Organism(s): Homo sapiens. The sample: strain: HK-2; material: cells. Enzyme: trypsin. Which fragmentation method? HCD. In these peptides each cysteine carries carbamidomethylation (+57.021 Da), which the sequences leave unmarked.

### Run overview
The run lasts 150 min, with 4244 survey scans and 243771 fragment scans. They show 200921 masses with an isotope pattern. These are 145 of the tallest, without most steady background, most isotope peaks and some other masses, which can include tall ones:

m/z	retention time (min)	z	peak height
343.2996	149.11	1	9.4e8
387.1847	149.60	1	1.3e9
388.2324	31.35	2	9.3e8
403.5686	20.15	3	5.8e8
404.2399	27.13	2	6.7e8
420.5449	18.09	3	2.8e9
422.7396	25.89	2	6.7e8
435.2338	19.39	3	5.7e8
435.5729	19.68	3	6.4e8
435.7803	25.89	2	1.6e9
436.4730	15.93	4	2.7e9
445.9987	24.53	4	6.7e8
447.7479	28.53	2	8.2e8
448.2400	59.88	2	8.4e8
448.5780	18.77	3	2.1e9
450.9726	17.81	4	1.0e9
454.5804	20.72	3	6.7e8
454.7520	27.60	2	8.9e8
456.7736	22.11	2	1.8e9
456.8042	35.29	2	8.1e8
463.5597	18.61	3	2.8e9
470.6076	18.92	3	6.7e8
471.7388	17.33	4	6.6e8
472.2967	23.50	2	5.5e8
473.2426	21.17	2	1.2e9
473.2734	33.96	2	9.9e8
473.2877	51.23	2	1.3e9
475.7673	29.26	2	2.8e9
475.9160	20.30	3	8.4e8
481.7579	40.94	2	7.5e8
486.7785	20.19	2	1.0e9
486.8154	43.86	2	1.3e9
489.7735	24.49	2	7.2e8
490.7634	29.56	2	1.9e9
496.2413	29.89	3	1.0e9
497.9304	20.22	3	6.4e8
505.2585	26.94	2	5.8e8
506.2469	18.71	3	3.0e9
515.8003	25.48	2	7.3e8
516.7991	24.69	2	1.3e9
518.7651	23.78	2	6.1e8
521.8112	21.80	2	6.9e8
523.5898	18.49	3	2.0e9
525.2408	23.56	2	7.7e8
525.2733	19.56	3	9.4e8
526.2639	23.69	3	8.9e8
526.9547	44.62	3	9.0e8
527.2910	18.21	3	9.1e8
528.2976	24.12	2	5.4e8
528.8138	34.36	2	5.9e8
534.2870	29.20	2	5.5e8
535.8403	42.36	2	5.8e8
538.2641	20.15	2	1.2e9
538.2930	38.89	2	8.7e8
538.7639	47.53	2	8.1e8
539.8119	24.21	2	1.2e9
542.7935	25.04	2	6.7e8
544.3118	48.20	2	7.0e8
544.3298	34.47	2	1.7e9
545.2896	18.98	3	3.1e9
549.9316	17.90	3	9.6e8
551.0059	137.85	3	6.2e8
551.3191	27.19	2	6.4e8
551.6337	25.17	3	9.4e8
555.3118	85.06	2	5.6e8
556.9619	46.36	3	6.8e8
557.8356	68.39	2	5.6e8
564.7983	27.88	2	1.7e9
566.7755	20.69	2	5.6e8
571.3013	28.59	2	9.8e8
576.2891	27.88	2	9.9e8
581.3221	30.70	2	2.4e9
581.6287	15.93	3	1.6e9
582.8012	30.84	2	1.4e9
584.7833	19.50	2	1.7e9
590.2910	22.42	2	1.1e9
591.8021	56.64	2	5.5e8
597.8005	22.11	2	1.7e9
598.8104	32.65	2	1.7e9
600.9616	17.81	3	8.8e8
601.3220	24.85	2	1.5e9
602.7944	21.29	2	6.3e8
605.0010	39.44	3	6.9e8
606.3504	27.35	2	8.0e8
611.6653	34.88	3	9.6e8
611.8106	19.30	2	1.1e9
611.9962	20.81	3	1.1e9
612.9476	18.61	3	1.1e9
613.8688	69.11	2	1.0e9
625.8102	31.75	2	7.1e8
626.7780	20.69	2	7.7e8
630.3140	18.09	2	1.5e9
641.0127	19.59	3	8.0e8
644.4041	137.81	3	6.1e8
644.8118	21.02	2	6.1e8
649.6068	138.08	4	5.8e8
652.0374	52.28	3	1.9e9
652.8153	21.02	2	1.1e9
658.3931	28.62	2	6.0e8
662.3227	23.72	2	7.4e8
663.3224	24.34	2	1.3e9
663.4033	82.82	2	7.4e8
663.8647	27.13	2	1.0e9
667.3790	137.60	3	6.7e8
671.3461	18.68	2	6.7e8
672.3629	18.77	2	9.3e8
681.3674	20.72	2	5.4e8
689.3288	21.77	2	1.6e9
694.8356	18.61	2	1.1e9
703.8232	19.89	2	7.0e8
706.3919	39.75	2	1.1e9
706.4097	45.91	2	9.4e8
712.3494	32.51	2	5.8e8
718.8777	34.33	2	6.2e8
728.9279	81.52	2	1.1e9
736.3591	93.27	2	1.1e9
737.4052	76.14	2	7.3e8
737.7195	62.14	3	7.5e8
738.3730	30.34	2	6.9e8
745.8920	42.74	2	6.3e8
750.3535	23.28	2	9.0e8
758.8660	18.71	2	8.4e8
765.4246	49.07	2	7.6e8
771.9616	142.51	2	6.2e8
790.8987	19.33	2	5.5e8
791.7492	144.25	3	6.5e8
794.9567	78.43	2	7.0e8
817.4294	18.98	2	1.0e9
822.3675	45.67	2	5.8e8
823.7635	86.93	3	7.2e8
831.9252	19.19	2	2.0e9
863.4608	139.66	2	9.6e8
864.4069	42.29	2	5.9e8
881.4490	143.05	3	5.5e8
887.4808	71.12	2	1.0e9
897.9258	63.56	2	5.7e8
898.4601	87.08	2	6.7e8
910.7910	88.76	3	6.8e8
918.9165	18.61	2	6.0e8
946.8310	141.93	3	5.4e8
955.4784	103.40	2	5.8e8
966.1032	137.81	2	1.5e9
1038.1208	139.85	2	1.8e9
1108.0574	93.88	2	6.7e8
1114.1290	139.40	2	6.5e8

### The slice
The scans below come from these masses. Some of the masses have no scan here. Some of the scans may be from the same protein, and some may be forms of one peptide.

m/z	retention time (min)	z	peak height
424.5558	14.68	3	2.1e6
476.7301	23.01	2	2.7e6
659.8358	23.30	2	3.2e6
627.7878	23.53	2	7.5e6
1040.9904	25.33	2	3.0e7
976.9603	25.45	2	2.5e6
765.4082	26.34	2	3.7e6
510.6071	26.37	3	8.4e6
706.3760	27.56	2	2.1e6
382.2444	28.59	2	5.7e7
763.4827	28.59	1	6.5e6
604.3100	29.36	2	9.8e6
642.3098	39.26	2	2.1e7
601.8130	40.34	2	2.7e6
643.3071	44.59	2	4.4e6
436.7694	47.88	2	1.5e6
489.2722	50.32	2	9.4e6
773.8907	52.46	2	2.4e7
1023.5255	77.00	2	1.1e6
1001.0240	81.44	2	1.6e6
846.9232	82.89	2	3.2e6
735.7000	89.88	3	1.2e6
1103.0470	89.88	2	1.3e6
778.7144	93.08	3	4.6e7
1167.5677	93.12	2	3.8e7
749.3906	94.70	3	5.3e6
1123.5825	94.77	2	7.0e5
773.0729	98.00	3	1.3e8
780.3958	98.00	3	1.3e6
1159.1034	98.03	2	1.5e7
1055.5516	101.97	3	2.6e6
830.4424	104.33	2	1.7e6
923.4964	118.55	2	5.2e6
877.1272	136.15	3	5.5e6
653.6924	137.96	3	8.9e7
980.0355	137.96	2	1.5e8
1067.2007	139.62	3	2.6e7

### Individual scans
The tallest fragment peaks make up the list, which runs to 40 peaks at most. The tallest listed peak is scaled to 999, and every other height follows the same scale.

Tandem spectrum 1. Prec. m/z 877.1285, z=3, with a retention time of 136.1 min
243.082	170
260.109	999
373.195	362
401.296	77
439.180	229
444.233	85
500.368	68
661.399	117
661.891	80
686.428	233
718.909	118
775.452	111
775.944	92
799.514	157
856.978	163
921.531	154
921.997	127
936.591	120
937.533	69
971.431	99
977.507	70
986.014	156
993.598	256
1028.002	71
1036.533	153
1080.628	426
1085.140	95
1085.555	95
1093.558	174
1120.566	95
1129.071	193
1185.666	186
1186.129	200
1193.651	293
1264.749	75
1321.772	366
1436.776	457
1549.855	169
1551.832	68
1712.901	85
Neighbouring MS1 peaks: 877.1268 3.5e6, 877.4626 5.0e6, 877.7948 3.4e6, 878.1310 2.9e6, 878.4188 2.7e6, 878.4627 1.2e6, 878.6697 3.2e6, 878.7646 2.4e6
Fragment matches:
* 401.30 = y3 +LIR
* 500.37 = y4 +V
* 686.43 = y6 +GE
* 799.51 = y7 +L
* 993.60 = y9 +GH
* 1080.63 = y10 +S
* 1264.75 = y12 +AL
* 1321.77 = y13 +G
* 661.40 = y13++
* 1436.78 = y14 +D
* 718.91 = y14++
* 1549.86 = y15 +I
* 775.45 = y15++
* 856.98 = y16++ +Y
* 986.01 = y18++ +EE
* 1036.53 = y19++ +T
* 1093.56 = y20++ +N
* 1129.07 = y21++ +A
* 260.11 = b2 +MQ
* 373.20 = b3 +L
* 444.23 = b4 +A
* 977.51 = y18-NH3++
* 1120.57 = y21-NH3++
* 243.08 = b2-NH3
First choice: MQLANTEEYIDGALSGHLGEVLIR
How sure: very strong, 99%
Source protein: Small nuclear ribonucleoprotein F (SNRPF, P62306)

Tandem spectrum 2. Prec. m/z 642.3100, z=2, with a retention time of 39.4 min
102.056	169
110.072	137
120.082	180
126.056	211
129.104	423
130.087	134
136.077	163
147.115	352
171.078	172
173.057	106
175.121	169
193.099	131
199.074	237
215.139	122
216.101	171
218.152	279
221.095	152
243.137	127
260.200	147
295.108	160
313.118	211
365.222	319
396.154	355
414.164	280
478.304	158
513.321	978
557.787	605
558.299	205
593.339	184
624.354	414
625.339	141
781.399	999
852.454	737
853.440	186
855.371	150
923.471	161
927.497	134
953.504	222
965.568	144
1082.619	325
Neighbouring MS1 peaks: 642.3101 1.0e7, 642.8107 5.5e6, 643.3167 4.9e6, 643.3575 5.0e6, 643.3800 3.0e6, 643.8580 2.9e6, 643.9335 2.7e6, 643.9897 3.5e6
Fragment matches:
* 147.12 = y1 +K
* 218.15 = y2 +A
* 365.22 = y3 +F
* 478.30 = y4 +I
* 593.34 = y5 +D
* 781.40 = y7 +GM
* 129.10 = y1-H2O
* 130.09 = y1-NH3
* 199.07 = b2-H2O
* 313.12 = b3-H2O
* 414.16 = b4-H2O
* 102.06 = a1
* 120.08 = F immonium
First choice: ESNTAGMDIFAK
How sure: very strong, 99%
Source protein: Chloride intracellular channel protein 4 (CLIC4, Q9Y696)

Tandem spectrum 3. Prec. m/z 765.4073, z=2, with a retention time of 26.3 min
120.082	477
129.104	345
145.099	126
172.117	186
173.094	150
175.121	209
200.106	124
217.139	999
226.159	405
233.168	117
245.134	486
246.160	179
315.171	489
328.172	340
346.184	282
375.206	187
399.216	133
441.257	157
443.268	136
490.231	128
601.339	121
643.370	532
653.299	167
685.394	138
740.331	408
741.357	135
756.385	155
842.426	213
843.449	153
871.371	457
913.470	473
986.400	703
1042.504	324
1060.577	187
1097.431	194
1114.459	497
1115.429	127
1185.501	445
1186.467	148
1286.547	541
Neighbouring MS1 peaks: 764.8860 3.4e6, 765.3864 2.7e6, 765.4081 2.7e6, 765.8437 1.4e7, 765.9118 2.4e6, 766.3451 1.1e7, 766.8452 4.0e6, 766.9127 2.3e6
Fragment matches:
* 315.17 = y3 +PQA
* 443.27 = y4 +K
* 685.39 = y6 +IE
* 1060.58 = y9 +FEV
* 643.37 = y11++ +PK
* 200.11 = y2-H2O
* 120.08 = F immonium
First choice: EDPKFEVIEKPQA
How sure: strong, 85%
Alternatives: none of these (very weak, 15%)
Source protein: ATP synthase peripheral stalk subunit F6, mitochondrial (ATP5PF, P18859)

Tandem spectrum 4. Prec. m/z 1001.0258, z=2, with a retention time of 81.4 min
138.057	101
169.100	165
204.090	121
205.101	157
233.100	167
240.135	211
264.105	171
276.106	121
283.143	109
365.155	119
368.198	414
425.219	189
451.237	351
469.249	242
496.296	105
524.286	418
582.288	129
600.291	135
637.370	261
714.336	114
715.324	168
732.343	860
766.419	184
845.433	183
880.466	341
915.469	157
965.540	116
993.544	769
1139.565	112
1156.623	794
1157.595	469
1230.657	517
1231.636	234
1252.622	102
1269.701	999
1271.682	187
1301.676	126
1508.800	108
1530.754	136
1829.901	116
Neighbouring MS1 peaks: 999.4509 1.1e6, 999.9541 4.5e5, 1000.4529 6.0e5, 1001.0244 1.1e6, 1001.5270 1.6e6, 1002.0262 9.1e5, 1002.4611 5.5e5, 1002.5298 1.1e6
Fragment matches:
* 264.11 = y2 +MN
* 365.16 = y3 +T
* 732.34 = y7
* 845.43 = y8 +L
* 425.22 = b4
* 524.29 = b5 +V
* 637.37 = b6 +I
* 766.42 = b7 +E
* 880.47 = b8 +N
* 993.54 = b9 +I
* 1156.62 = b10 +Y
* 1269.70 = b11 +L
* 1508.80 = b14 +PAA
* 714.34 = y7-H2O
* 715.32 = y7-NH3
* 169.10 = b2-H2O
* 1139.57 = b10-NH3
* 496.30 = a5
* 233.10 = internal TM
* 240.14 = internal PAA
* 368.20 = internal PAAQ
* 469.25 = internal PAAQT
* 600.29 = internal PAAQTM
First choice: VSTHVIENIYLPAAQTMN
How sure: very strong, 99%
Source protein: Dynamin-like GTPase OPA1, mitochondrial (OPA1, O60313)

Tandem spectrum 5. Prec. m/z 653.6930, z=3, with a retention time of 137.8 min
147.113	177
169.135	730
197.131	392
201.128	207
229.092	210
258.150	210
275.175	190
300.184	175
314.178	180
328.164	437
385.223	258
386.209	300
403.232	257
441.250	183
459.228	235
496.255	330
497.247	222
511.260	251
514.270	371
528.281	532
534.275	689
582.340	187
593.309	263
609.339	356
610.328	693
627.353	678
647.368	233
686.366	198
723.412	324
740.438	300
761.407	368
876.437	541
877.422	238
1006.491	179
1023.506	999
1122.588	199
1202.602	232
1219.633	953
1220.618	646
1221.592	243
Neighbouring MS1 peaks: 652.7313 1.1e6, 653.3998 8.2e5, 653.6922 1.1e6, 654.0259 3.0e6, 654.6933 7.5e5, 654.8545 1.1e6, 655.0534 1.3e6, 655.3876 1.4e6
Fragment matches:
* 147.11 = y1 +K
* 275.18 = y2 +Q
* 403.23 = y3 +Q
* 534.28 = y4 +M
* 647.37 = y5 +L
* 761.41 = y6 +N
* 876.44 = y7 +D
* 1023.51 = y8 +F
* 1122.59 = y9 +V
* 1219.63 = y10 +P
* 201.13 = b2 +IS
* 528.28 = b5 +VNN
* 627.35 = b6 +V
* 740.44 = b7 +L
* 258.15 = y2-NH3
* 385.22 = y3-H2O
* 386.21 = y3-NH3
* 1006.49 = y8-NH3
* 1202.60 = y10-NH3
* 511.26 = b5-NH3
* 609.34 = b6-H2O
* 610.33 = b6-NH3
* 723.41 = b7-NH3
* 169.14 = internal PV-CO
* 197.13 = internal PV
* 328.16 = internal VNN
* 441.25 = internal NNVL
* 459.23 = internal PVFD
First choice: ISVNNVLPVFDNLMQQK
How sure: very strong, 99%
Source protein: Cathepsin D (CTSD, P07339)

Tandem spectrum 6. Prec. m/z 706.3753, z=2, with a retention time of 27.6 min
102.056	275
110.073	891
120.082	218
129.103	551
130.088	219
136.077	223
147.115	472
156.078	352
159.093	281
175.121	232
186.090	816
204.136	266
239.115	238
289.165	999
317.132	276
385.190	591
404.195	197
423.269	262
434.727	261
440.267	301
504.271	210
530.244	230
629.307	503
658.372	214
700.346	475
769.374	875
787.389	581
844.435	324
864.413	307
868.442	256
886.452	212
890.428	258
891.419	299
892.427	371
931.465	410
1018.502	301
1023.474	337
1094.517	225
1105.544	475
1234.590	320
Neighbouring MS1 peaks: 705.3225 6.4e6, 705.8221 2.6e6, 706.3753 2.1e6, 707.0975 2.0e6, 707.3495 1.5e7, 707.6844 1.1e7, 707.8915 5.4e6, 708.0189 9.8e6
Fragment matches:
* 147.12 = y1 +K
* 423.27 = y3 +YL
* 129.10 = y1-H2O
* 130.09 = y1-NH3
* 102.06 = E immonium
* 136.08 = Y immonium
First choice: IGNGEQQYVYLK
How sure: very weak, 35%
Alternatives: none of these (moderate, 65%)
Source protein: Endoribonuclease LACTB2 (LACTB2, Q53H82), if the peptide is right

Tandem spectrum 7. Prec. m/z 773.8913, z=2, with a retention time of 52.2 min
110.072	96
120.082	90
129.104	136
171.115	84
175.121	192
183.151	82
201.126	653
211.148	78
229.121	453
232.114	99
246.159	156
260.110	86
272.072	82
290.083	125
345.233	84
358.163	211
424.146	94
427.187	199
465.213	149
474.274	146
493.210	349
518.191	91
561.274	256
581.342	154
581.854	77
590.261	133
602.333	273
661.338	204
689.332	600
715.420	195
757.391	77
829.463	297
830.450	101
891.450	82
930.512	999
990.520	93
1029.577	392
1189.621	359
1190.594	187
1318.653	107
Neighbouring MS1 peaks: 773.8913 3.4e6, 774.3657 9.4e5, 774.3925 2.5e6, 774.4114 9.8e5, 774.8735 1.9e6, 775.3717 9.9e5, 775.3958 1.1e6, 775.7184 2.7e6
Fragment matches:
* 175.12 = y1 +R
* 246.16 = y2 +A
* 345.23 = y3 +V
* 474.27 = y4 +E
* 602.33 = y5 +Q
* 715.42 = y6 +L
* 829.46 = y7 +N
* 930.51 = y8 +T
* 1029.58 = y9 +V
* 1189.62 = y10 +C
* 1318.65 = y11 +E
* 229.12 = b2 +DL
* 358.16 = b3 +E
* 518.19 = b4 +C
* 201.13 = a2
* 171.12 = internal VA
* 232.11 = internal CV-CO
* 260.11 = internal CV
* 272.07 = internal EC-H2O
* 290.08 = internal EC
First choice: DLECVTNLQEVAR
How sure: very strong, 99%
Source protein: Lysosomal protective protein (CTSA, P10619)

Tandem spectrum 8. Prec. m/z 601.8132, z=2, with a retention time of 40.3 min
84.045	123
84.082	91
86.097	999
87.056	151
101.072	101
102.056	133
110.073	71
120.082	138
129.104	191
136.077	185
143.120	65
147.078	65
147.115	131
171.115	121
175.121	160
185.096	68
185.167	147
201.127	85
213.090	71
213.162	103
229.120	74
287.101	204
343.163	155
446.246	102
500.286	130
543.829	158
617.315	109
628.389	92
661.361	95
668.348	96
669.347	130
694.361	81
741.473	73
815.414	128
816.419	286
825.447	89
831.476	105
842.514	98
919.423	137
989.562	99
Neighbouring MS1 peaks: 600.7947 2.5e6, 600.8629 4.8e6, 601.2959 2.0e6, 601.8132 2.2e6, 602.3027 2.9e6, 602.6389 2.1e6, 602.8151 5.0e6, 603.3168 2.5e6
Fragment matches:
* 147.12 = y1 +K
* 446.25 = y4 +PMA
* 617.32 = y6 +GN
* 919.42 = y9 +GNM
* 171.12 = b2 +IG
* 129.10 = y1-H2O
* 201.13 = y2-NH3
* 143.12 = a2
* 84.08 = K-NH3 immonium
* 86.10 = L/I immonium
* 87.06 = N immonium
First choice: IGLGNMGNPMAK
How sure: strong, 90%
Source protein: 3-hydroxyisobutyrate dehydrogenase, mitochondrial (HIBADH, P31937)

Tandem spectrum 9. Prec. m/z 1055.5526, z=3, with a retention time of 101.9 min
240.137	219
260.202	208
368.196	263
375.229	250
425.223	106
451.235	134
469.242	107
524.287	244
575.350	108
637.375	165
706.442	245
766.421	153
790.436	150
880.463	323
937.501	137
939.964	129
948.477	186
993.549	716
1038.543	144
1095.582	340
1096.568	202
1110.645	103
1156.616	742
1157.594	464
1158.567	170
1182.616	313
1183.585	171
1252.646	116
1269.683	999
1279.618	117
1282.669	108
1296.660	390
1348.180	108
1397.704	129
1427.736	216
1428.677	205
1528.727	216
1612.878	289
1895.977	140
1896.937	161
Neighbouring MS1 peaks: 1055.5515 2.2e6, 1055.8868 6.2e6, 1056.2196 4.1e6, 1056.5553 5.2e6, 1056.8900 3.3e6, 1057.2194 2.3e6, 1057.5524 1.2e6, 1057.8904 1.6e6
Relative to scan 4, the neutral mass is about 1163.60 Da heavier. Recurring here: scan 4's b4, b5, b6, b7, b8, b9, b10 and b11. Moved by the same mass: scan 4's y3 to 1528.73 (y14 here).
Fragment matches:
* 260.20 = y2 +IK
* 375.23 = y3 +D
* 575.35 = y5 +TV
* 790.44 = y7 +NT
* 937.50 = y8 +F
* 1038.54 = y9 +T
* 1095.58 = y10 +G
* 1182.62 = y11 +S
* 1296.66 = y12 +N
* 1528.73 = y14 +TM
* 948.48 = y18++
* 425.22 = b4
* 524.29 = b5 +V
* 637.38 = b6 +I
* 766.42 = b7 +E
* 880.46 = b8 +N
* 993.55 = b9 +I
* 1156.62 = b10 +Y
* 1269.68 = b11 +L
* 1279.62 = y12-NH3
* 939.96 = y18-NH3++
* 240.14 = internal PAA
* 368.20 = internal PAAQ
First choice: VSTHVIENIYLPAAQTMNSGTFNTTVDIK
How sure: very strong, 99%
Source protein: Dynamin-like GTPase OPA1, mitochondrial (OPA1, O60313)

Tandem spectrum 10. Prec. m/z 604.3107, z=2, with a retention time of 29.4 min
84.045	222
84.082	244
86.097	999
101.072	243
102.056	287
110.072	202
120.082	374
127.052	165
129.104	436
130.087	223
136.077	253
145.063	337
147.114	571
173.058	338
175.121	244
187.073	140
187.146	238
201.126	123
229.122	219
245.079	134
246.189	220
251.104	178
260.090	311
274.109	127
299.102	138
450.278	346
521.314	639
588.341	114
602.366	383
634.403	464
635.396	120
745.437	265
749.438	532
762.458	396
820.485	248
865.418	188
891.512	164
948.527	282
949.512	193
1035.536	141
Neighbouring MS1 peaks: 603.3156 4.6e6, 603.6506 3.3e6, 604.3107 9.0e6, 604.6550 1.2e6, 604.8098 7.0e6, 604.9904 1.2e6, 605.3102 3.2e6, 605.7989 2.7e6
Fragment matches:
* 147.11 = y1 +K
* 450.28 = y4 +GFV
* 521.31 = y5 +A
* 634.40 = y6 +I
* 762.46 = y7 +Q
* 891.51 = y8 +E
* 948.53 = y9 +G
* 173.06 = b2 +GD
* 260.09 = b3 +S
* 129.10 = y1-H2O
* 130.09 = y1-NH3
* 745.44 = y7-NH3
* 299.10 = b4-H2O
* 145.06 = a2
* 187.07 = internal GE
* 274.11 = internal SGE
* 84.05 = E-H2O immonium
* 84.08 = K-NH3 immonium
* 86.10 = L/I immonium
* 101.07 = Q immonium
* 102.06 = E immonium
* 120.08 = F immonium
First choice: GDSGEQIAGFVK
How sure: very strong, 99%
Source protein: Lysosomal protective protein (CTSA, P10619)

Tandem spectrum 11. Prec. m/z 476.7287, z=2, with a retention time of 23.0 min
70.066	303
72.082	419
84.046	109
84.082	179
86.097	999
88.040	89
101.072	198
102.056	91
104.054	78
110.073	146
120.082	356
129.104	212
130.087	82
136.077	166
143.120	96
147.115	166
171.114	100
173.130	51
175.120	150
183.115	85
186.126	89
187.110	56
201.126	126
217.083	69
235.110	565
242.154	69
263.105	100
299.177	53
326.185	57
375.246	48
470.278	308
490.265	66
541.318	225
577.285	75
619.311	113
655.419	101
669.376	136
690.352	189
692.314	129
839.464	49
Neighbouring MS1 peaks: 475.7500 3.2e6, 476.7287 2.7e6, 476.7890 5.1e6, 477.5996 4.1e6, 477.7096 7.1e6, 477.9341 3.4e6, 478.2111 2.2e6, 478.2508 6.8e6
Fragment matches:
* 175.12 = y1 +R
* 490.27 = y4 +DSL
* 619.31 = y5 +E
* 690.35 = y6 +A
* 263.11 = b2 +DF
* 88.04 = a1
* 235.11 = a2
* 84.05 = E-H2O immonium
* 86.10 = L/I immonium
* 102.06 = E immonium
* 120.08 = F immonium
First choice: DFAEDSLR
How sure: moderate, 75%
Alternatives: none of these (very weak, 25%)
Source protein: Dynamin-like GTPase OPA1, mitochondrial (OPA1, O60313), if the peptide is right

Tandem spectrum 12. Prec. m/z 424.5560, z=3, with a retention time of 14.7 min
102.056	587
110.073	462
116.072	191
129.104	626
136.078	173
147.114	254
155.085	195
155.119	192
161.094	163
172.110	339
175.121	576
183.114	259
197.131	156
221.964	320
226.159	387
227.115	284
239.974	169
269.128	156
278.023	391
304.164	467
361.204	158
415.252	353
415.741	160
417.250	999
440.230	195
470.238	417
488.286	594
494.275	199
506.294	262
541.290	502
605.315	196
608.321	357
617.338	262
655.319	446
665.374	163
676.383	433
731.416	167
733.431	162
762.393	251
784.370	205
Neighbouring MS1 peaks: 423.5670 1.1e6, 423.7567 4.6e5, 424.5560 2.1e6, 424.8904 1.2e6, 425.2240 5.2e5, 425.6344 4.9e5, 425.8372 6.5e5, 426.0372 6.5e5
Fragment matches:
* 175.12 = y1 +R
* 304.16 = y2 +E
* 417.25 = y3 +L
* 488.29 = y4 +A
* 617.34 = y5 +E
* 470.24 = b4
* 655.32 = b6 +AN
* 784.37 = b7 +E
* 227.12 = b2-NH3
* 102.06 = E immonium
First choice: SRPEANEALER
How sure: very strong, 99%
Source protein: Chloride intracellular channel protein 4 (CLIC4, Q9Y696)

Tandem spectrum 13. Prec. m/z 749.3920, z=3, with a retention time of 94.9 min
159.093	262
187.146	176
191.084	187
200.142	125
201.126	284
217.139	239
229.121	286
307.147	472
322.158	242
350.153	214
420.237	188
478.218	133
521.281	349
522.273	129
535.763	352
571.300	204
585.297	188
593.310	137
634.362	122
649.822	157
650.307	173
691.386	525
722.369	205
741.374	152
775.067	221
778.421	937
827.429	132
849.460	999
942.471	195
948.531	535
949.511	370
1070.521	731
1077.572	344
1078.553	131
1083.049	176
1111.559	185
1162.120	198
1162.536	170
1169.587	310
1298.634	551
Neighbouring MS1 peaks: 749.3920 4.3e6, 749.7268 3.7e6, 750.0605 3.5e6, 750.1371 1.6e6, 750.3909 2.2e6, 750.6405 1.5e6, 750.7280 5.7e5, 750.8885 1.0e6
Fragment matches:
* 307.15 = y2 +CK
* 420.24 = y3 +L
* 521.28 = y4 +T
* 634.36 = y5 +L
* 691.39 = y6 +G
* 778.42 = y7 +S
* 849.46 = y8 +A
* 948.53 = y9 +V
* 1077.57 = y10 +E
* 350.15 = b2 +YW
* 478.22 = b3 +Q
* 827.43 = b6 +VHL
* 1070.52 = b8 +DQ
* 535.76 = b8++
* 1169.59 = b9 +V
* 585.30 = b9++
* 1298.63 = b10 +E
* 649.82 = b10++
* 322.16 = a2
* 201.13 = internal LD-CO
* 229.12 = internal LD
* 159.09 = W immonium
First choice: YWQVHLDQVEVASGLTLCK
How sure: very strong, 99%
Source protein: Cathepsin D (CTSD, P07339)

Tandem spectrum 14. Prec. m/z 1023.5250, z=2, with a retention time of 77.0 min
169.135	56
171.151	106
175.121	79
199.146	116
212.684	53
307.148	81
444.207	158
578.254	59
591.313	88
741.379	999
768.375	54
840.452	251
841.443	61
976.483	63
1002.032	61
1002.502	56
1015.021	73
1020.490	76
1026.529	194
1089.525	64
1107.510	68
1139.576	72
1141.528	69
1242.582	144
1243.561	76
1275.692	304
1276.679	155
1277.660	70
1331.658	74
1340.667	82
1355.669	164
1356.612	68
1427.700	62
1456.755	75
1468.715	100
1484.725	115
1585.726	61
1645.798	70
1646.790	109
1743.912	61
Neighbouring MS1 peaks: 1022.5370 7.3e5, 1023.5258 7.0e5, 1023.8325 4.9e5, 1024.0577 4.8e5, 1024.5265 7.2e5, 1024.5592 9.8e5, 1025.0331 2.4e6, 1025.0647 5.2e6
Fragment matches:
* 307.15 = y2 +CK
* 444.21 = y3 +H
* 741.38 = y6 +PSI
* 840.45 = y7 +V
* 1026.53 = y8 +W
* 1340.67 = y11 +SNL
* 1427.70 = y12 +S
* 1484.73 = y13 +G
* 199.15 = b2 +VV
* 1020.49 = b10
* 1002.50 = b10-H2O
* 171.15 = a2
* 1015.02 = prec-NH3++
First choice: VVFDTGSSNLWVPSIHCK
How sure: very strong, 99%
Source protein: Cathepsin D (CTSD, P07339)

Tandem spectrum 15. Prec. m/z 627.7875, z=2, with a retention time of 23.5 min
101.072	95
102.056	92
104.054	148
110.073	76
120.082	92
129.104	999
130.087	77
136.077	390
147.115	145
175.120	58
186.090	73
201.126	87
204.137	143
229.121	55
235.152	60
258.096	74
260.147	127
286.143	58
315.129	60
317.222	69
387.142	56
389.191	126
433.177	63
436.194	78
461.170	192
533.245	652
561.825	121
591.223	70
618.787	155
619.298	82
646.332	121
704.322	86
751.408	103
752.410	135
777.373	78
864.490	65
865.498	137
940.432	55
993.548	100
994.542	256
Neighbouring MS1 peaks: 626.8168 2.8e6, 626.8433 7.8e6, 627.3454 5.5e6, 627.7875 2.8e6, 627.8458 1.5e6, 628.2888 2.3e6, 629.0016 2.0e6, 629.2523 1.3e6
Fragment matches:
* 147.12 = y1 +K
* 436.19 = y3 +CE
* 533.25 = y4 +P
* 646.33 = y5 +I
* 777.37 = y6 +M
* 389.19 = y6++
* 940.43 = y7 +Y
* 186.09 = b2 +QG
* 129.10 = y1-H2O
* 130.09 = y1-NH3
* 461.17 = b4-NH3
* 704.32 = b6-H2O
* 101.07 = a1
* 618.79 = prec-H2O++
* 258.10 = internal PC
* 102.06 = E immonium
* 104.05 = M immonium
* 136.08 = Y immonium
First choice: QGEYMIPCEK
How sure: very strong, 99%
Source protein: Cathepsin D (CTSD, P07339)

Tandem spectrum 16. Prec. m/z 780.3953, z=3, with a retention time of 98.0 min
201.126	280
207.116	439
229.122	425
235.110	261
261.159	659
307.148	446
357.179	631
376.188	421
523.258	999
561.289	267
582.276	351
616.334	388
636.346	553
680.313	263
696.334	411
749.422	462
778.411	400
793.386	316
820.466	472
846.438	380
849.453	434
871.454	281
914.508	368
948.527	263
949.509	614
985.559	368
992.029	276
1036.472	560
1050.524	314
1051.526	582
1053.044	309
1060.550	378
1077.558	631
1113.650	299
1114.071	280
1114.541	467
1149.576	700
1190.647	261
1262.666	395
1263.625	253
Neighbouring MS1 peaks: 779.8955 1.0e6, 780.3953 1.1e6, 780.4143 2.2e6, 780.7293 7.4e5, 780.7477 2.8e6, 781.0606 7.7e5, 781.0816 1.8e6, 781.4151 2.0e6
Fragment matches:
* 307.15 = y2 +CK
* 778.41 = y7
* 849.45 = y8 +A
* 948.53 = y9 +V
* 1077.56 = y10 +E
* 846.44 = y15++
* 1053.04 = y18++ +WQV
* 235.11 = b2 +AY
* 582.28 = b9++
* 696.33 = b11++ +VE
* 1060.55 = y10-NH3
* 207.12 = a2
* 357.18 = internal QVE
First choice: AYWQVHLDQVEVASGLTLCK, carrying a sodium ion in place of a proton (+21.982 Da) at an undetermined site
How sure: weak, 40%
Alternatives: none of these (weak, 60%)
Source protein: Cathepsin D (CTSD, P07339), if the peptide is right

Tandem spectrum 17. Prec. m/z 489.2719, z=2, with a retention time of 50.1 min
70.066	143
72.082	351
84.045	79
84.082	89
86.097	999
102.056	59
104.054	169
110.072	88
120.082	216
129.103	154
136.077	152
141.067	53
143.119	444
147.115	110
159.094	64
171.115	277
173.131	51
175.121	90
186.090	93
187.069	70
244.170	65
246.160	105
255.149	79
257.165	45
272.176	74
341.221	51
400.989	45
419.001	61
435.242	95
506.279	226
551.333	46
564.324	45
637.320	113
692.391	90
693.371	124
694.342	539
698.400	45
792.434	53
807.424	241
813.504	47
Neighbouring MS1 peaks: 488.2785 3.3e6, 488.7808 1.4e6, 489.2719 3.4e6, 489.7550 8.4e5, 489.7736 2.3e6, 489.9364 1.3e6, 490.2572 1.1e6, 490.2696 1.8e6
Fragment matches:
* 175.12 = y1 +R
* 272.18 = y2 +P
* 435.24 = y3 +Y
* 506.28 = y4 +A
* 637.32 = y5 +M
* 694.34 = y6 +G
* 807.42 = y7 +L
* 171.12 = b2 +GI
* 341.22 = b4 +LG
* 255.15 = y2-NH3
* 143.12 = a2
* 70.07 = P immonium
* 86.10 = L/I immonium
* 104.05 = M immonium
* 136.08 = Y immonium
First choice: GILGMAYPR
How sure: very strong, 99%
Source protein: Cathepsin D (CTSD, P07339)

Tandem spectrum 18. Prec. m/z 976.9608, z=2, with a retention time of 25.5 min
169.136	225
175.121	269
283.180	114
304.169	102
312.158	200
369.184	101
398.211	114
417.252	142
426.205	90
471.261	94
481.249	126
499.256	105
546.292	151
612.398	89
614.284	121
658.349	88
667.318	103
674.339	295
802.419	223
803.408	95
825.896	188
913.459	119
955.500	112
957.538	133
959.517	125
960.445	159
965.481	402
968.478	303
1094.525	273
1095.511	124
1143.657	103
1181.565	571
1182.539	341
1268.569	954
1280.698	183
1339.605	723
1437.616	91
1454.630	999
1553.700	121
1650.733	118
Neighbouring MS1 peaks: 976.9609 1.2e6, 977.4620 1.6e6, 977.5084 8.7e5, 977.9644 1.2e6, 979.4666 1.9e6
Fragment matches:
* 175.12 = y1 +R
* 304.17 = y2 +E
* 417.25 = y3 +L
* 546.29 = y4 +E
* 674.34 = y5 +Q
* 802.42 = y6 +Q
* 965.48 = y7 +Y
* 1094.53 = y8 +E
* 1181.57 = y9 +S
* 1268.57 = y10 +S
* 1339.61 = y11 +A
* 1454.63 = y12 +D
* 1553.70 = y13 +V
* 1650.73 = y14 +P
* 825.90 = y14++
* 499.26 = b6
* 614.28 = b7 +D
* 1437.62 = y12-NH3
* 481.25 = b6-H2O
* 667.32 = b8-H2O
* 471.26 = a6
* 312.16 = internal PVD
* 369.18 = internal GPVD
First choice: TSGGPVDASSEYQQELER
How sure: very strong, 99%
Source protein: ATP synthase peripheral stalk subunit F6, mitochondrial (ATP5PF, P18859)

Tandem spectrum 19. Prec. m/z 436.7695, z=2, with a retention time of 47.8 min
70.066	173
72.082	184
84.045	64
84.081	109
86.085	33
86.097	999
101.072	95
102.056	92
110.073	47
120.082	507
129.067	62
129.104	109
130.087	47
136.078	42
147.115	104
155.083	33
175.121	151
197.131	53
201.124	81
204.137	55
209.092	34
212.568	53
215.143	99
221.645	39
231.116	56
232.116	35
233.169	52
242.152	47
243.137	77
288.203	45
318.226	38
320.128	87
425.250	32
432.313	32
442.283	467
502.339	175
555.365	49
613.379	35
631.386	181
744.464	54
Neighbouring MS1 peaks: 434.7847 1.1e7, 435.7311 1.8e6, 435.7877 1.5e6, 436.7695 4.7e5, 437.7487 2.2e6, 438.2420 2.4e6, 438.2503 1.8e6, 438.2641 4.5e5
Fragment matches:
* 175.12 = y1 +R
* 288.20 = y2 +L
* 502.34 = y4 +TL
* 631.39 = y5 +E
* 744.46 = y6 +L
* 129.07 = b2 +GA
* 242.15 = b3 +L
* 613.38 = y5-H2O
* 101.07 = a2
* 84.05 = E-H2O immonium
* 86.10 = L/I immonium
* 102.06 = E immonium
First choice: GALETLLR
How sure: very strong, 98%
Source protein: Programmed cell death 6-interacting protein (PDCD6IP, Q8WUM4)

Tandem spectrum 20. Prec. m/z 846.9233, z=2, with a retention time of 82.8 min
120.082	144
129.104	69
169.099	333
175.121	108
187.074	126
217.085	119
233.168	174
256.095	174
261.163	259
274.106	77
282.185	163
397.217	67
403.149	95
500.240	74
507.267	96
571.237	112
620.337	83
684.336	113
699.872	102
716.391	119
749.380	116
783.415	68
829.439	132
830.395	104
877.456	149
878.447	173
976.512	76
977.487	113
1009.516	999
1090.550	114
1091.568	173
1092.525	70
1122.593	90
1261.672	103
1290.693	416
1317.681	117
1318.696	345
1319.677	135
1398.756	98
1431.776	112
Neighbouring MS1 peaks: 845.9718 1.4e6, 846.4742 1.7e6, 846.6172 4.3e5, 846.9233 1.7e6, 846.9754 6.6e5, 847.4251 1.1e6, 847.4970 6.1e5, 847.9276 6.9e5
Fragment matches:
* 507.27 = y4
* 620.34 = y5 +I
* 783.42 = y6 +Y
* 1009.52 = y8 +PE
* 1122.59 = y9 +I
* 1290.69 = y11 +PA
* 217.09 = b2 +DT
* 274.11 = b3 +G
* 403.15 = b4 +E
* 571.24 = b6 +PA
* 684.34 = b7 +I
* 129.10 = y1-H2O
* 256.10 = b3-H2O
* 282.19 = internal PAI
First choice: DTGEPAIPEYISCLK
How sure: very strong, 99%
Source protein: Endoribonuclease LACTB2 (LACTB2, Q53H82)

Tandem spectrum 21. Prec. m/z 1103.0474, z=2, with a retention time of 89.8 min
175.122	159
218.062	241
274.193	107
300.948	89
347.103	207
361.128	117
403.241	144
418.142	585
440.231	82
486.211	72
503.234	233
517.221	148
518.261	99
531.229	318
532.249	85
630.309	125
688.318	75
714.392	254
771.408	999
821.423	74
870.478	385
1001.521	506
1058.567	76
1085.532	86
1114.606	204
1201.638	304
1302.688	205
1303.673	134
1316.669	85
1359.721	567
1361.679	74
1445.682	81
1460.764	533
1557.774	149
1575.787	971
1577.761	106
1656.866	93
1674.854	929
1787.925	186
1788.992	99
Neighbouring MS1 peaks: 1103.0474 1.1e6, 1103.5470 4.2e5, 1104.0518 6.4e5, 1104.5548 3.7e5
Fragment matches:
* 175.12 = y1 +R
* 274.19 = y2 +V
* 518.26 = y4 +DE
* 714.39 = y6 +PV
* 771.41 = y7 +G
* 870.48 = y8 +V
* 1001.52 = y9 +M
* 1114.61 = y10 +L
* 1201.64 = y11 +S
* 1302.69 = y12 +T
* 1359.72 = y13 +G
* 1460.76 = y14 +T
* 1575.79 = y15 +D
* 1674.85 = y16 +V
* 1787.93 = y17 +I
* 218.06 = b2 +GC
* 347.10 = b3 +E
* 418.14 = b4 +A
* 531.23 = b5 +I
* 1557.77 = y15-H2O
* 503.23 = a5
First choice: GCEAIVDTGTSLMVGPVDEVR
How sure: very strong, 99%
Source protein: Cathepsin D (CTSD, P07339)

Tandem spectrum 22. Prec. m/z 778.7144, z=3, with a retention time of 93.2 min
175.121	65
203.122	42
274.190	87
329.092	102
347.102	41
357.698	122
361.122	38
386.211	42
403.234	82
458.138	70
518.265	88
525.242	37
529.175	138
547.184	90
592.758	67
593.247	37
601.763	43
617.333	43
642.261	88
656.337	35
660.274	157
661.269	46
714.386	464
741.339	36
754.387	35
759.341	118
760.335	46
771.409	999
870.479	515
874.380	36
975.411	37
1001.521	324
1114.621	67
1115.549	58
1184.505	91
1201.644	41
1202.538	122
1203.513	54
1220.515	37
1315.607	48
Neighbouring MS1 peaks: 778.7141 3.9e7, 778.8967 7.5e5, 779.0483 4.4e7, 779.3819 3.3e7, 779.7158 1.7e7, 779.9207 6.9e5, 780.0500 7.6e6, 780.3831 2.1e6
Relative to scan 21, the neutral mass is about 129.04 Da heavier. The peaks in common include scan 21's y2, y4, y6, y7, y8, y9, y10 and y11. Moved by the same mass: that scan's b2 to 347.10 (b3 here), b4 to 547.18 (b5 here), b5 to 660.27 (b6 here).
Fragment matches:
* 175.12 = y1 +R
* 274.19 = y2 +V
* 403.23 = y3 +E
* 518.27 = y4 +D
* 617.33 = y5 +V
* 714.39 = y6 +P
* 357.70 = y6++
* 771.41 = y7 +G
* 386.21 = y7++
* 870.48 = y8 +V
* 1001.52 = y9 +M
* 1114.62 = y10 +L
* 1201.64 = y11 +S
* 347.10 = b3 +EGC
* 547.18 = b5 +EA
* 660.27 = b6 +I
* 759.34 = b7 +V
* 874.38 = b8 +D
* 975.41 = b9 +T
* 1220.52 = b12 +GTS
* 754.39 = y7-NH3
* 329.09 = b3-H2O
* 458.14 = b4-H2O
* 529.18 = b5-H2O
* 642.26 = b6-H2O
* 741.34 = b7-H2O
* 1315.61 = b13-H2O
* 361.12 = internal CEA
First choice: EGCEAIVDTGTSLMVGPVDEVR
How sure: very strong, 99%
Source protein: Cathepsin D (CTSD, P07339)

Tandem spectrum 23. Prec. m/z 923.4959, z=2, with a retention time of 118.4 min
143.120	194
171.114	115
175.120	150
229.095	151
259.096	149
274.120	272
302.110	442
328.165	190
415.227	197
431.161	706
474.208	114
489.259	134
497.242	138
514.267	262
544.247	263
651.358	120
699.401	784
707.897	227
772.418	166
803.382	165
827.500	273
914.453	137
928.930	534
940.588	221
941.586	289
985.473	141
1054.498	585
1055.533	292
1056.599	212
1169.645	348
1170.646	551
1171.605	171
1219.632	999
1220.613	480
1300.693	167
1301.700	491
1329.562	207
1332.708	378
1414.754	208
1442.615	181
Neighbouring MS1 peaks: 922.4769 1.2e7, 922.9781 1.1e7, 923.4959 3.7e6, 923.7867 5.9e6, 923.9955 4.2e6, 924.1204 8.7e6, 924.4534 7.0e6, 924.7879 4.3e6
Fragment matches:
* 1219.63 = y10
* 1332.71 = y11 +L
* 514.27 = b5
* 1414.75 = y12-NH3
* 497.24 = b5-NH3
First choice: SVNNVLPVFDNLMQQK
How sure: very weak, 30%
Alternatives: none of these (moderate, 70%)
Source protein: Cathepsin D (CTSD, P07339), if the peptide is right

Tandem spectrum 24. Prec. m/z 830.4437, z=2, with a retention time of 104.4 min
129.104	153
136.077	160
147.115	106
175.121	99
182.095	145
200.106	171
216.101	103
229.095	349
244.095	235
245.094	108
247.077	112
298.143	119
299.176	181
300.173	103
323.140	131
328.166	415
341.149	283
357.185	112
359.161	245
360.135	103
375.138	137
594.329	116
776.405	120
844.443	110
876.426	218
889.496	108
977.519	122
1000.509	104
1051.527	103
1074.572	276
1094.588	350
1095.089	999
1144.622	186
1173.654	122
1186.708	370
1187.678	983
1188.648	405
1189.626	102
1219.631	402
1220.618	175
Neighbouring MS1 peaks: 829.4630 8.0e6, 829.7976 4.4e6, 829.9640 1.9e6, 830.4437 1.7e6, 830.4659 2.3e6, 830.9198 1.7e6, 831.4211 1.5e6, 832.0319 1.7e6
Compared with scan 5, the neutral mass is about 299.18 Da lighter. The peaks in common include that scan's y1, y7 and y10. Moved by the same mass: scan 5's b5 to 229.10 (b2 here), b6 to 328.17 (b3 here).
Fragment matches:
* 147.12 = y1 +K
* 876.43 = y7
* 1219.63 = y10 +PVF
* 229.10 = b2 +NN
* 328.17 = b3 +V
* 129.10 = y1-H2O
* 300.17 = a3
First choice: NNVLPVFDNLMQQK
How sure: moderate, 65%
Alternatives: none of these (very weak, 35%)
Source protein: Cathepsin D (CTSD, P07339), if the peptide is right

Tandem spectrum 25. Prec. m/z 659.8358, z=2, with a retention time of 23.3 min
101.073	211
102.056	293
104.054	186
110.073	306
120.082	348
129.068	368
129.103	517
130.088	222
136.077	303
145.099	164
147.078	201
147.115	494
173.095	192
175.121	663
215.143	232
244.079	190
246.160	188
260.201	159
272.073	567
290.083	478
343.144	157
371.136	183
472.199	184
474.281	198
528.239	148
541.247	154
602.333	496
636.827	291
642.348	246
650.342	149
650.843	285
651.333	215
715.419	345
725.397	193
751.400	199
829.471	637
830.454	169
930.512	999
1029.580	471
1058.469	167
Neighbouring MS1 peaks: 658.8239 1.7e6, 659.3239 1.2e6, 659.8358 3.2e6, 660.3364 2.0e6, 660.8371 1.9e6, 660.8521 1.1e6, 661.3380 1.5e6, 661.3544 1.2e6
Relative to scan 7, the neutral mass is about 228.11 Da lighter. Shared peaks include scan 7's y1, y2, y5, y6, y7, y8 and y9. Moved by the same mass: that scan's b4 to 290.08 (b2 here).
Fragment matches:
* 175.12 = y1 +R
* 246.16 = y2 +A
* 602.33 = y5 +QEV
* 715.42 = y6 +L
* 829.47 = y7 +N
* 930.51 = y8 +T
* 1029.58 = y9 +V
* 290.08 = b2 +EC
* 272.07 = b2-H2O
* 102.06 = a1
* 101.07 = Q immonium
First choice: ECVTNLQEVAR
How sure: very strong, 99%
Source protein: Lysosomal protective protein (CTSA, P10619)

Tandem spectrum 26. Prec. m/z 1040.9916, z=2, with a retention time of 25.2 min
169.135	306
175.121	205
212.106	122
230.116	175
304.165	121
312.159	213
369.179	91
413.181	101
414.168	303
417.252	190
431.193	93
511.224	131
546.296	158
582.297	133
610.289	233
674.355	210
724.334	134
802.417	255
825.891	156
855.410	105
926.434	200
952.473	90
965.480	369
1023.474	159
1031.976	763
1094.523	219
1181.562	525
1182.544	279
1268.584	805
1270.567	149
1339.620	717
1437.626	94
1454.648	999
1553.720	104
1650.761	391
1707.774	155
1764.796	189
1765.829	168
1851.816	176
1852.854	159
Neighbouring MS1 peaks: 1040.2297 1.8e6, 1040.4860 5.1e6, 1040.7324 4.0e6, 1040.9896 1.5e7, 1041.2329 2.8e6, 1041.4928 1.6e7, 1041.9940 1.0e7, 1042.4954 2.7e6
Relative to scan 18, this peptide measures about 128.06 Da heavier. Shared peaks include that scan's y8, y9, y10, y11, y12, y13, y14 and y14++.
Fragment matches:
* 175.12 = y1 +R
* 304.17 = y2 +E
* 417.25 = y3 +L
* 546.30 = y4 +E
* 674.36 = y5 +Q
* 802.42 = y6 +Q
* 965.48 = y7 +Y
* 1094.52 = y8 +E
* 1181.56 = y9 +S
* 1268.58 = y10 +S
* 1339.62 = y11 +A
* 1454.65 = y12 +D
* 1553.72 = y13 +V
* 1650.76 = y14 +P
* 825.89 = y14++
* 1707.77 = y15 +G
* 1764.80 = y16 +G
* 1851.82 = y17 +S
* 926.43 = y17++
* 230.12 = b2 +QT
* 431.19 = b5 +SGG
* 1437.63 = y12-NH3
* 212.11 = b2-H2O
* 413.18 = b5-H2O
* 414.17 = b5-NH3
* 511.22 = b6-NH3
* 610.29 = b7-NH3
* 724.33 = b8-H2O
* 1031.98 = prec-H2O++
* 312.16 = internal PVD
* 369.18 = internal GPVD
First choice: QTSGGPVDASSEYQQELER
How sure: very strong, 99%
Source protein: ATP synthase peripheral stalk subunit F6, mitochondrial (ATP5PF, P18859)

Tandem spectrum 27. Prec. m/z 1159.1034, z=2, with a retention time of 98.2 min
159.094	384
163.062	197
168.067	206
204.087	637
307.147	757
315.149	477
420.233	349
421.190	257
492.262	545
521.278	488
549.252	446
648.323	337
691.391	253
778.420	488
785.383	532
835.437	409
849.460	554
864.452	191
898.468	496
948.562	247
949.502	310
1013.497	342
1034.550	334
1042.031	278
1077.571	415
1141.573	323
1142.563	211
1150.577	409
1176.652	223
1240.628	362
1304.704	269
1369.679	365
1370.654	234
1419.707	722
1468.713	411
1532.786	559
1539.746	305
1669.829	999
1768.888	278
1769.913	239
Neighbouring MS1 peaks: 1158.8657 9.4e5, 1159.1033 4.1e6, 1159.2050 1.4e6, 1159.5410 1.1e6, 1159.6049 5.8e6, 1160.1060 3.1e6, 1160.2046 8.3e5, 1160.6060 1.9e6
Relative to scan 13, the neutral mass is about 71.04 Da heavier. The peaks in common include scan 13's y2, y3, y4, y6, y7, y8 and y10. Shifted by that mass: that scan's b2 to 421.19 (b3 here), b3 to 549.25 (b4 here), b6 to 898.47 (b7 here), b8 to 1141.57 (b9 here), b9 to 1240.63 (b10 here).
Fragment matches:
* 307.15 = y2 +CK
* 420.23 = y3 +L
* 521.28 = y4 +T
* 691.39 = y6 +GL
* 778.42 = y7 +S
* 849.46 = y8 +A
* 1077.57 = y10 +EV
* 1176.65 = y11 +V
* 1304.70 = y12 +Q
* 1419.71 = y13 +D
* 835.44 = y15++ +HL
* 1042.03 = y18++ +WQV
* 421.19 = b3 +AYW
* 549.25 = b4 +Q
* 648.32 = b5 +V
* 785.38 = b6 +H
* 898.47 = b7 +L
* 1013.50 = b8 +D
* 1141.57 = b9 +Q
* 1240.63 = b10 +V
* 1369.68 = b11 +E
* 1468.71 = b12 +V
* 949.50 = b17++
* 1150.58 = prec-NH3++
* 315.15 = internal WQ
* 159.09 = W immonium
First choice: AYWQVHLDQVEVASGLTLCK
How sure: very strong, 99%
Source protein: Cathepsin D (CTSD, P07339)

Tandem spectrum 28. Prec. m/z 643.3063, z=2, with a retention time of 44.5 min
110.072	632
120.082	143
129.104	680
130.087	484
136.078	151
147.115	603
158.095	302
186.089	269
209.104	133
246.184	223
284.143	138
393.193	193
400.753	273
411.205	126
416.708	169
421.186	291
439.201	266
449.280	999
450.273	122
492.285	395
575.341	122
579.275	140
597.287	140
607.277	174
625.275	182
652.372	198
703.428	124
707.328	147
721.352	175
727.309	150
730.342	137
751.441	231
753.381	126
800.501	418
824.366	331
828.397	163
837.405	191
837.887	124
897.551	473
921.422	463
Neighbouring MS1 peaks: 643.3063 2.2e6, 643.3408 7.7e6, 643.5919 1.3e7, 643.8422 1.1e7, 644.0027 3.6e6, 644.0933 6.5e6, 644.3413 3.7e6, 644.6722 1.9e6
Fragment matches:
* 147.12 = y1 +K
* 492.29 = y4 +PTF
* 186.09 = b2 +NA
* 129.10 = y1-H2O
* 130.09 = y1-NH3
* 837.41 = y7-NH3
* 158.10 = a2
* 120.08 = F immonium
First choice: NADMNTFPTFK
How sure: weak, 50%
Alternatives: none of these (weak, 50%)
Source protein: ATP synthase peripheral stalk subunit F6, mitochondrial (ATP5PF, P18859), if the peptide is right

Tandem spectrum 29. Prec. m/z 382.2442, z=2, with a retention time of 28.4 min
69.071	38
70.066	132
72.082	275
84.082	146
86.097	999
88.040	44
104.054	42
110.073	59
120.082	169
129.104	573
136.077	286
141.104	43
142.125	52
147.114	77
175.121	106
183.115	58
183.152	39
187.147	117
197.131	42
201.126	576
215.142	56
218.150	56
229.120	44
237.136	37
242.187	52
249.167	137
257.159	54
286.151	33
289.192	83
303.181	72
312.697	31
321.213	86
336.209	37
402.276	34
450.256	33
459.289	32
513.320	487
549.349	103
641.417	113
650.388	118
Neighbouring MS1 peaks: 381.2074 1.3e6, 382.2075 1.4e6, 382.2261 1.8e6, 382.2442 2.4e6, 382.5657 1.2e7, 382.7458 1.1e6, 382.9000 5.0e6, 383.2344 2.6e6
Fragment matches:
* 147.11 = y1 +K
* 218.15 = y2 +A
* 289.19 = y3 +A
* 402.28 = y4 +I
* 549.35 = y5 +F
* 650.39 = y6 +T
* 215.14 = b2 +IT
* 129.10 = y1-H2O
* 201.13 = y2-NH3
* 197.13 = b2-H2O
* 187.15 = a2
* 84.08 = K-NH3 immonium
* 86.10 = L/I immonium
* 120.08 = F immonium
First choice: ITFIAAK
How sure: very strong, 98%
Source protein: Cathepsin D (CTSD, P07339) (or a close relative)

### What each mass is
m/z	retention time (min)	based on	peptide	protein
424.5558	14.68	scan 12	SRPEANEALER	CLIC4
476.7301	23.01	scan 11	DFAEDSLR (uncertain)	OPA1, if the peptide is right
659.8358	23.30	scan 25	ECVTNLQEVAR	CTSA
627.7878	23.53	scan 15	QGEYMIPCEK	CTSD
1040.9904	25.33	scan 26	QTSGGPVDASSEYQQELER	ATP5PF
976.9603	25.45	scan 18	TSGGPVDASSEYQQELER	ATP5PF
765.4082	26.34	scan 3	EDPKFEVIEKPQA	ATP5PF
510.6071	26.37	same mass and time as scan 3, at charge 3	EDPKFEVIEKPQA	ATP5PF
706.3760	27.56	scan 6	IGNGEQQYVYLK (only a guess)	LACTB2, if the peptide is right
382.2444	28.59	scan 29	ITFIAAK	CTSD (or a close relative)
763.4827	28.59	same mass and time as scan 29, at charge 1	ITFIAAK	CTSD (or a close relative)
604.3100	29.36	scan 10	GDSGEQIAGFVK	CTSA
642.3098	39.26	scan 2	ESNTAGMDIFAK	CLIC4
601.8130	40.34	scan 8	IGLGNMGNPMAK	HIBADH
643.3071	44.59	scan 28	NADMNTFPTFK (only a guess)	ATP5PF, if the peptide is right
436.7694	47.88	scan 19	GALETLLR	PDCD6IP
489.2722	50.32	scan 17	GILGMAYPR	CTSD
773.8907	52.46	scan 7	DLECVTNLQEVAR	CTSA
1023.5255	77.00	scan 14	VVFDTGSSNLWVPSIHCK	CTSD
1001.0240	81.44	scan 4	VSTHVIENIYLPAAQTMN	OPA1
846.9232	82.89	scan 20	DTGEPAIPEYISCLK	LACTB2
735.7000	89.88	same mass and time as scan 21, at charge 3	GCEAIVDTGTSLMVGPVDEVR	CTSD
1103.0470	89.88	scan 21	GCEAIVDTGTSLMVGPVDEVR	CTSD
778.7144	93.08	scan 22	EGCEAIVDTGTSLMVGPVDEVR	CTSD
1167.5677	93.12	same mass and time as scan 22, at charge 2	EGCEAIVDTGTSLMVGPVDEVR	CTSD
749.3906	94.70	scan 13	YWQVHLDQVEVASGLTLCK	CTSD
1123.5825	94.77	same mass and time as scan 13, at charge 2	YWQVHLDQVEVASGLTLCK	CTSD
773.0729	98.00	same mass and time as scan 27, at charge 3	AYWQVHLDQVEVASGLTLCK	CTSD
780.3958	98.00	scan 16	AYWQVHLDQVEVASGLTLCK with a sodium ion in place of a proton (+21.982 Da) (unlocalised) (only a guess)	CTSD, if the peptide is right
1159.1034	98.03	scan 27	AYWQVHLDQVEVASGLTLCK	CTSD
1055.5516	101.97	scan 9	VSTHVIENIYLPAAQTMNSGTFNTTVDIK	OPA1
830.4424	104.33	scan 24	NNVLPVFDNLMQQK (uncertain)	CTSD, if the peptide is right
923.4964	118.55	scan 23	SVNNVLPVFDNLMQQK (only a guess)	CTSD, if the peptide is right
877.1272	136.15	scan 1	MQLANTEEYIDGALSGHLGEVLIR	SNRPF
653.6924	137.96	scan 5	ISVNNVLPVFDNLMQQK	CTSD
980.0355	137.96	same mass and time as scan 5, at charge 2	ISVNNVLPVFDNLMQQK	CTSD
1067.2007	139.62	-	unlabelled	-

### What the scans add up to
- Scans 2 and 12: 2 peptides of Chloride intracellular channel protein 4 (CLIC4, Q9Y696). These scans cover residues 113-124 and 132-142 of its 253 residues.
- Scans 3, 18 and 26: 3 peptides of ATP synthase peripheral stalk subunit F6, mitochondrial (ATP5PF, P18859). These scans cover residues 55-73 and 96-108 of its 108 residues. Scan 28 may belong here too.
- Scans 4 and 9: 2 peptides of Dynamin-like GTPase OPA1, mitochondrial (OPA1, O60313). These scans cover residues 628-656 of its 960 residues. Scan 11 may belong here too.
- Scans 5, 13, 14, 15, 17, 21, 22, 27 and 29: 9 peptides of Cathepsin D (CTSD, P07339). These scans cover residues 94-111, 188-194, 197-222, 268-309 and 322-331 of its 412 residues. 1 of the peptides could also come from a close relative. Scans 16, 23 and 24 may belong here too.
- Scans 7, 10 and 25: 3 peptides of Lysosomal protective protein (CTSA, P10619). These scans cover residues 253-265 and 431-442 of its 480 residues.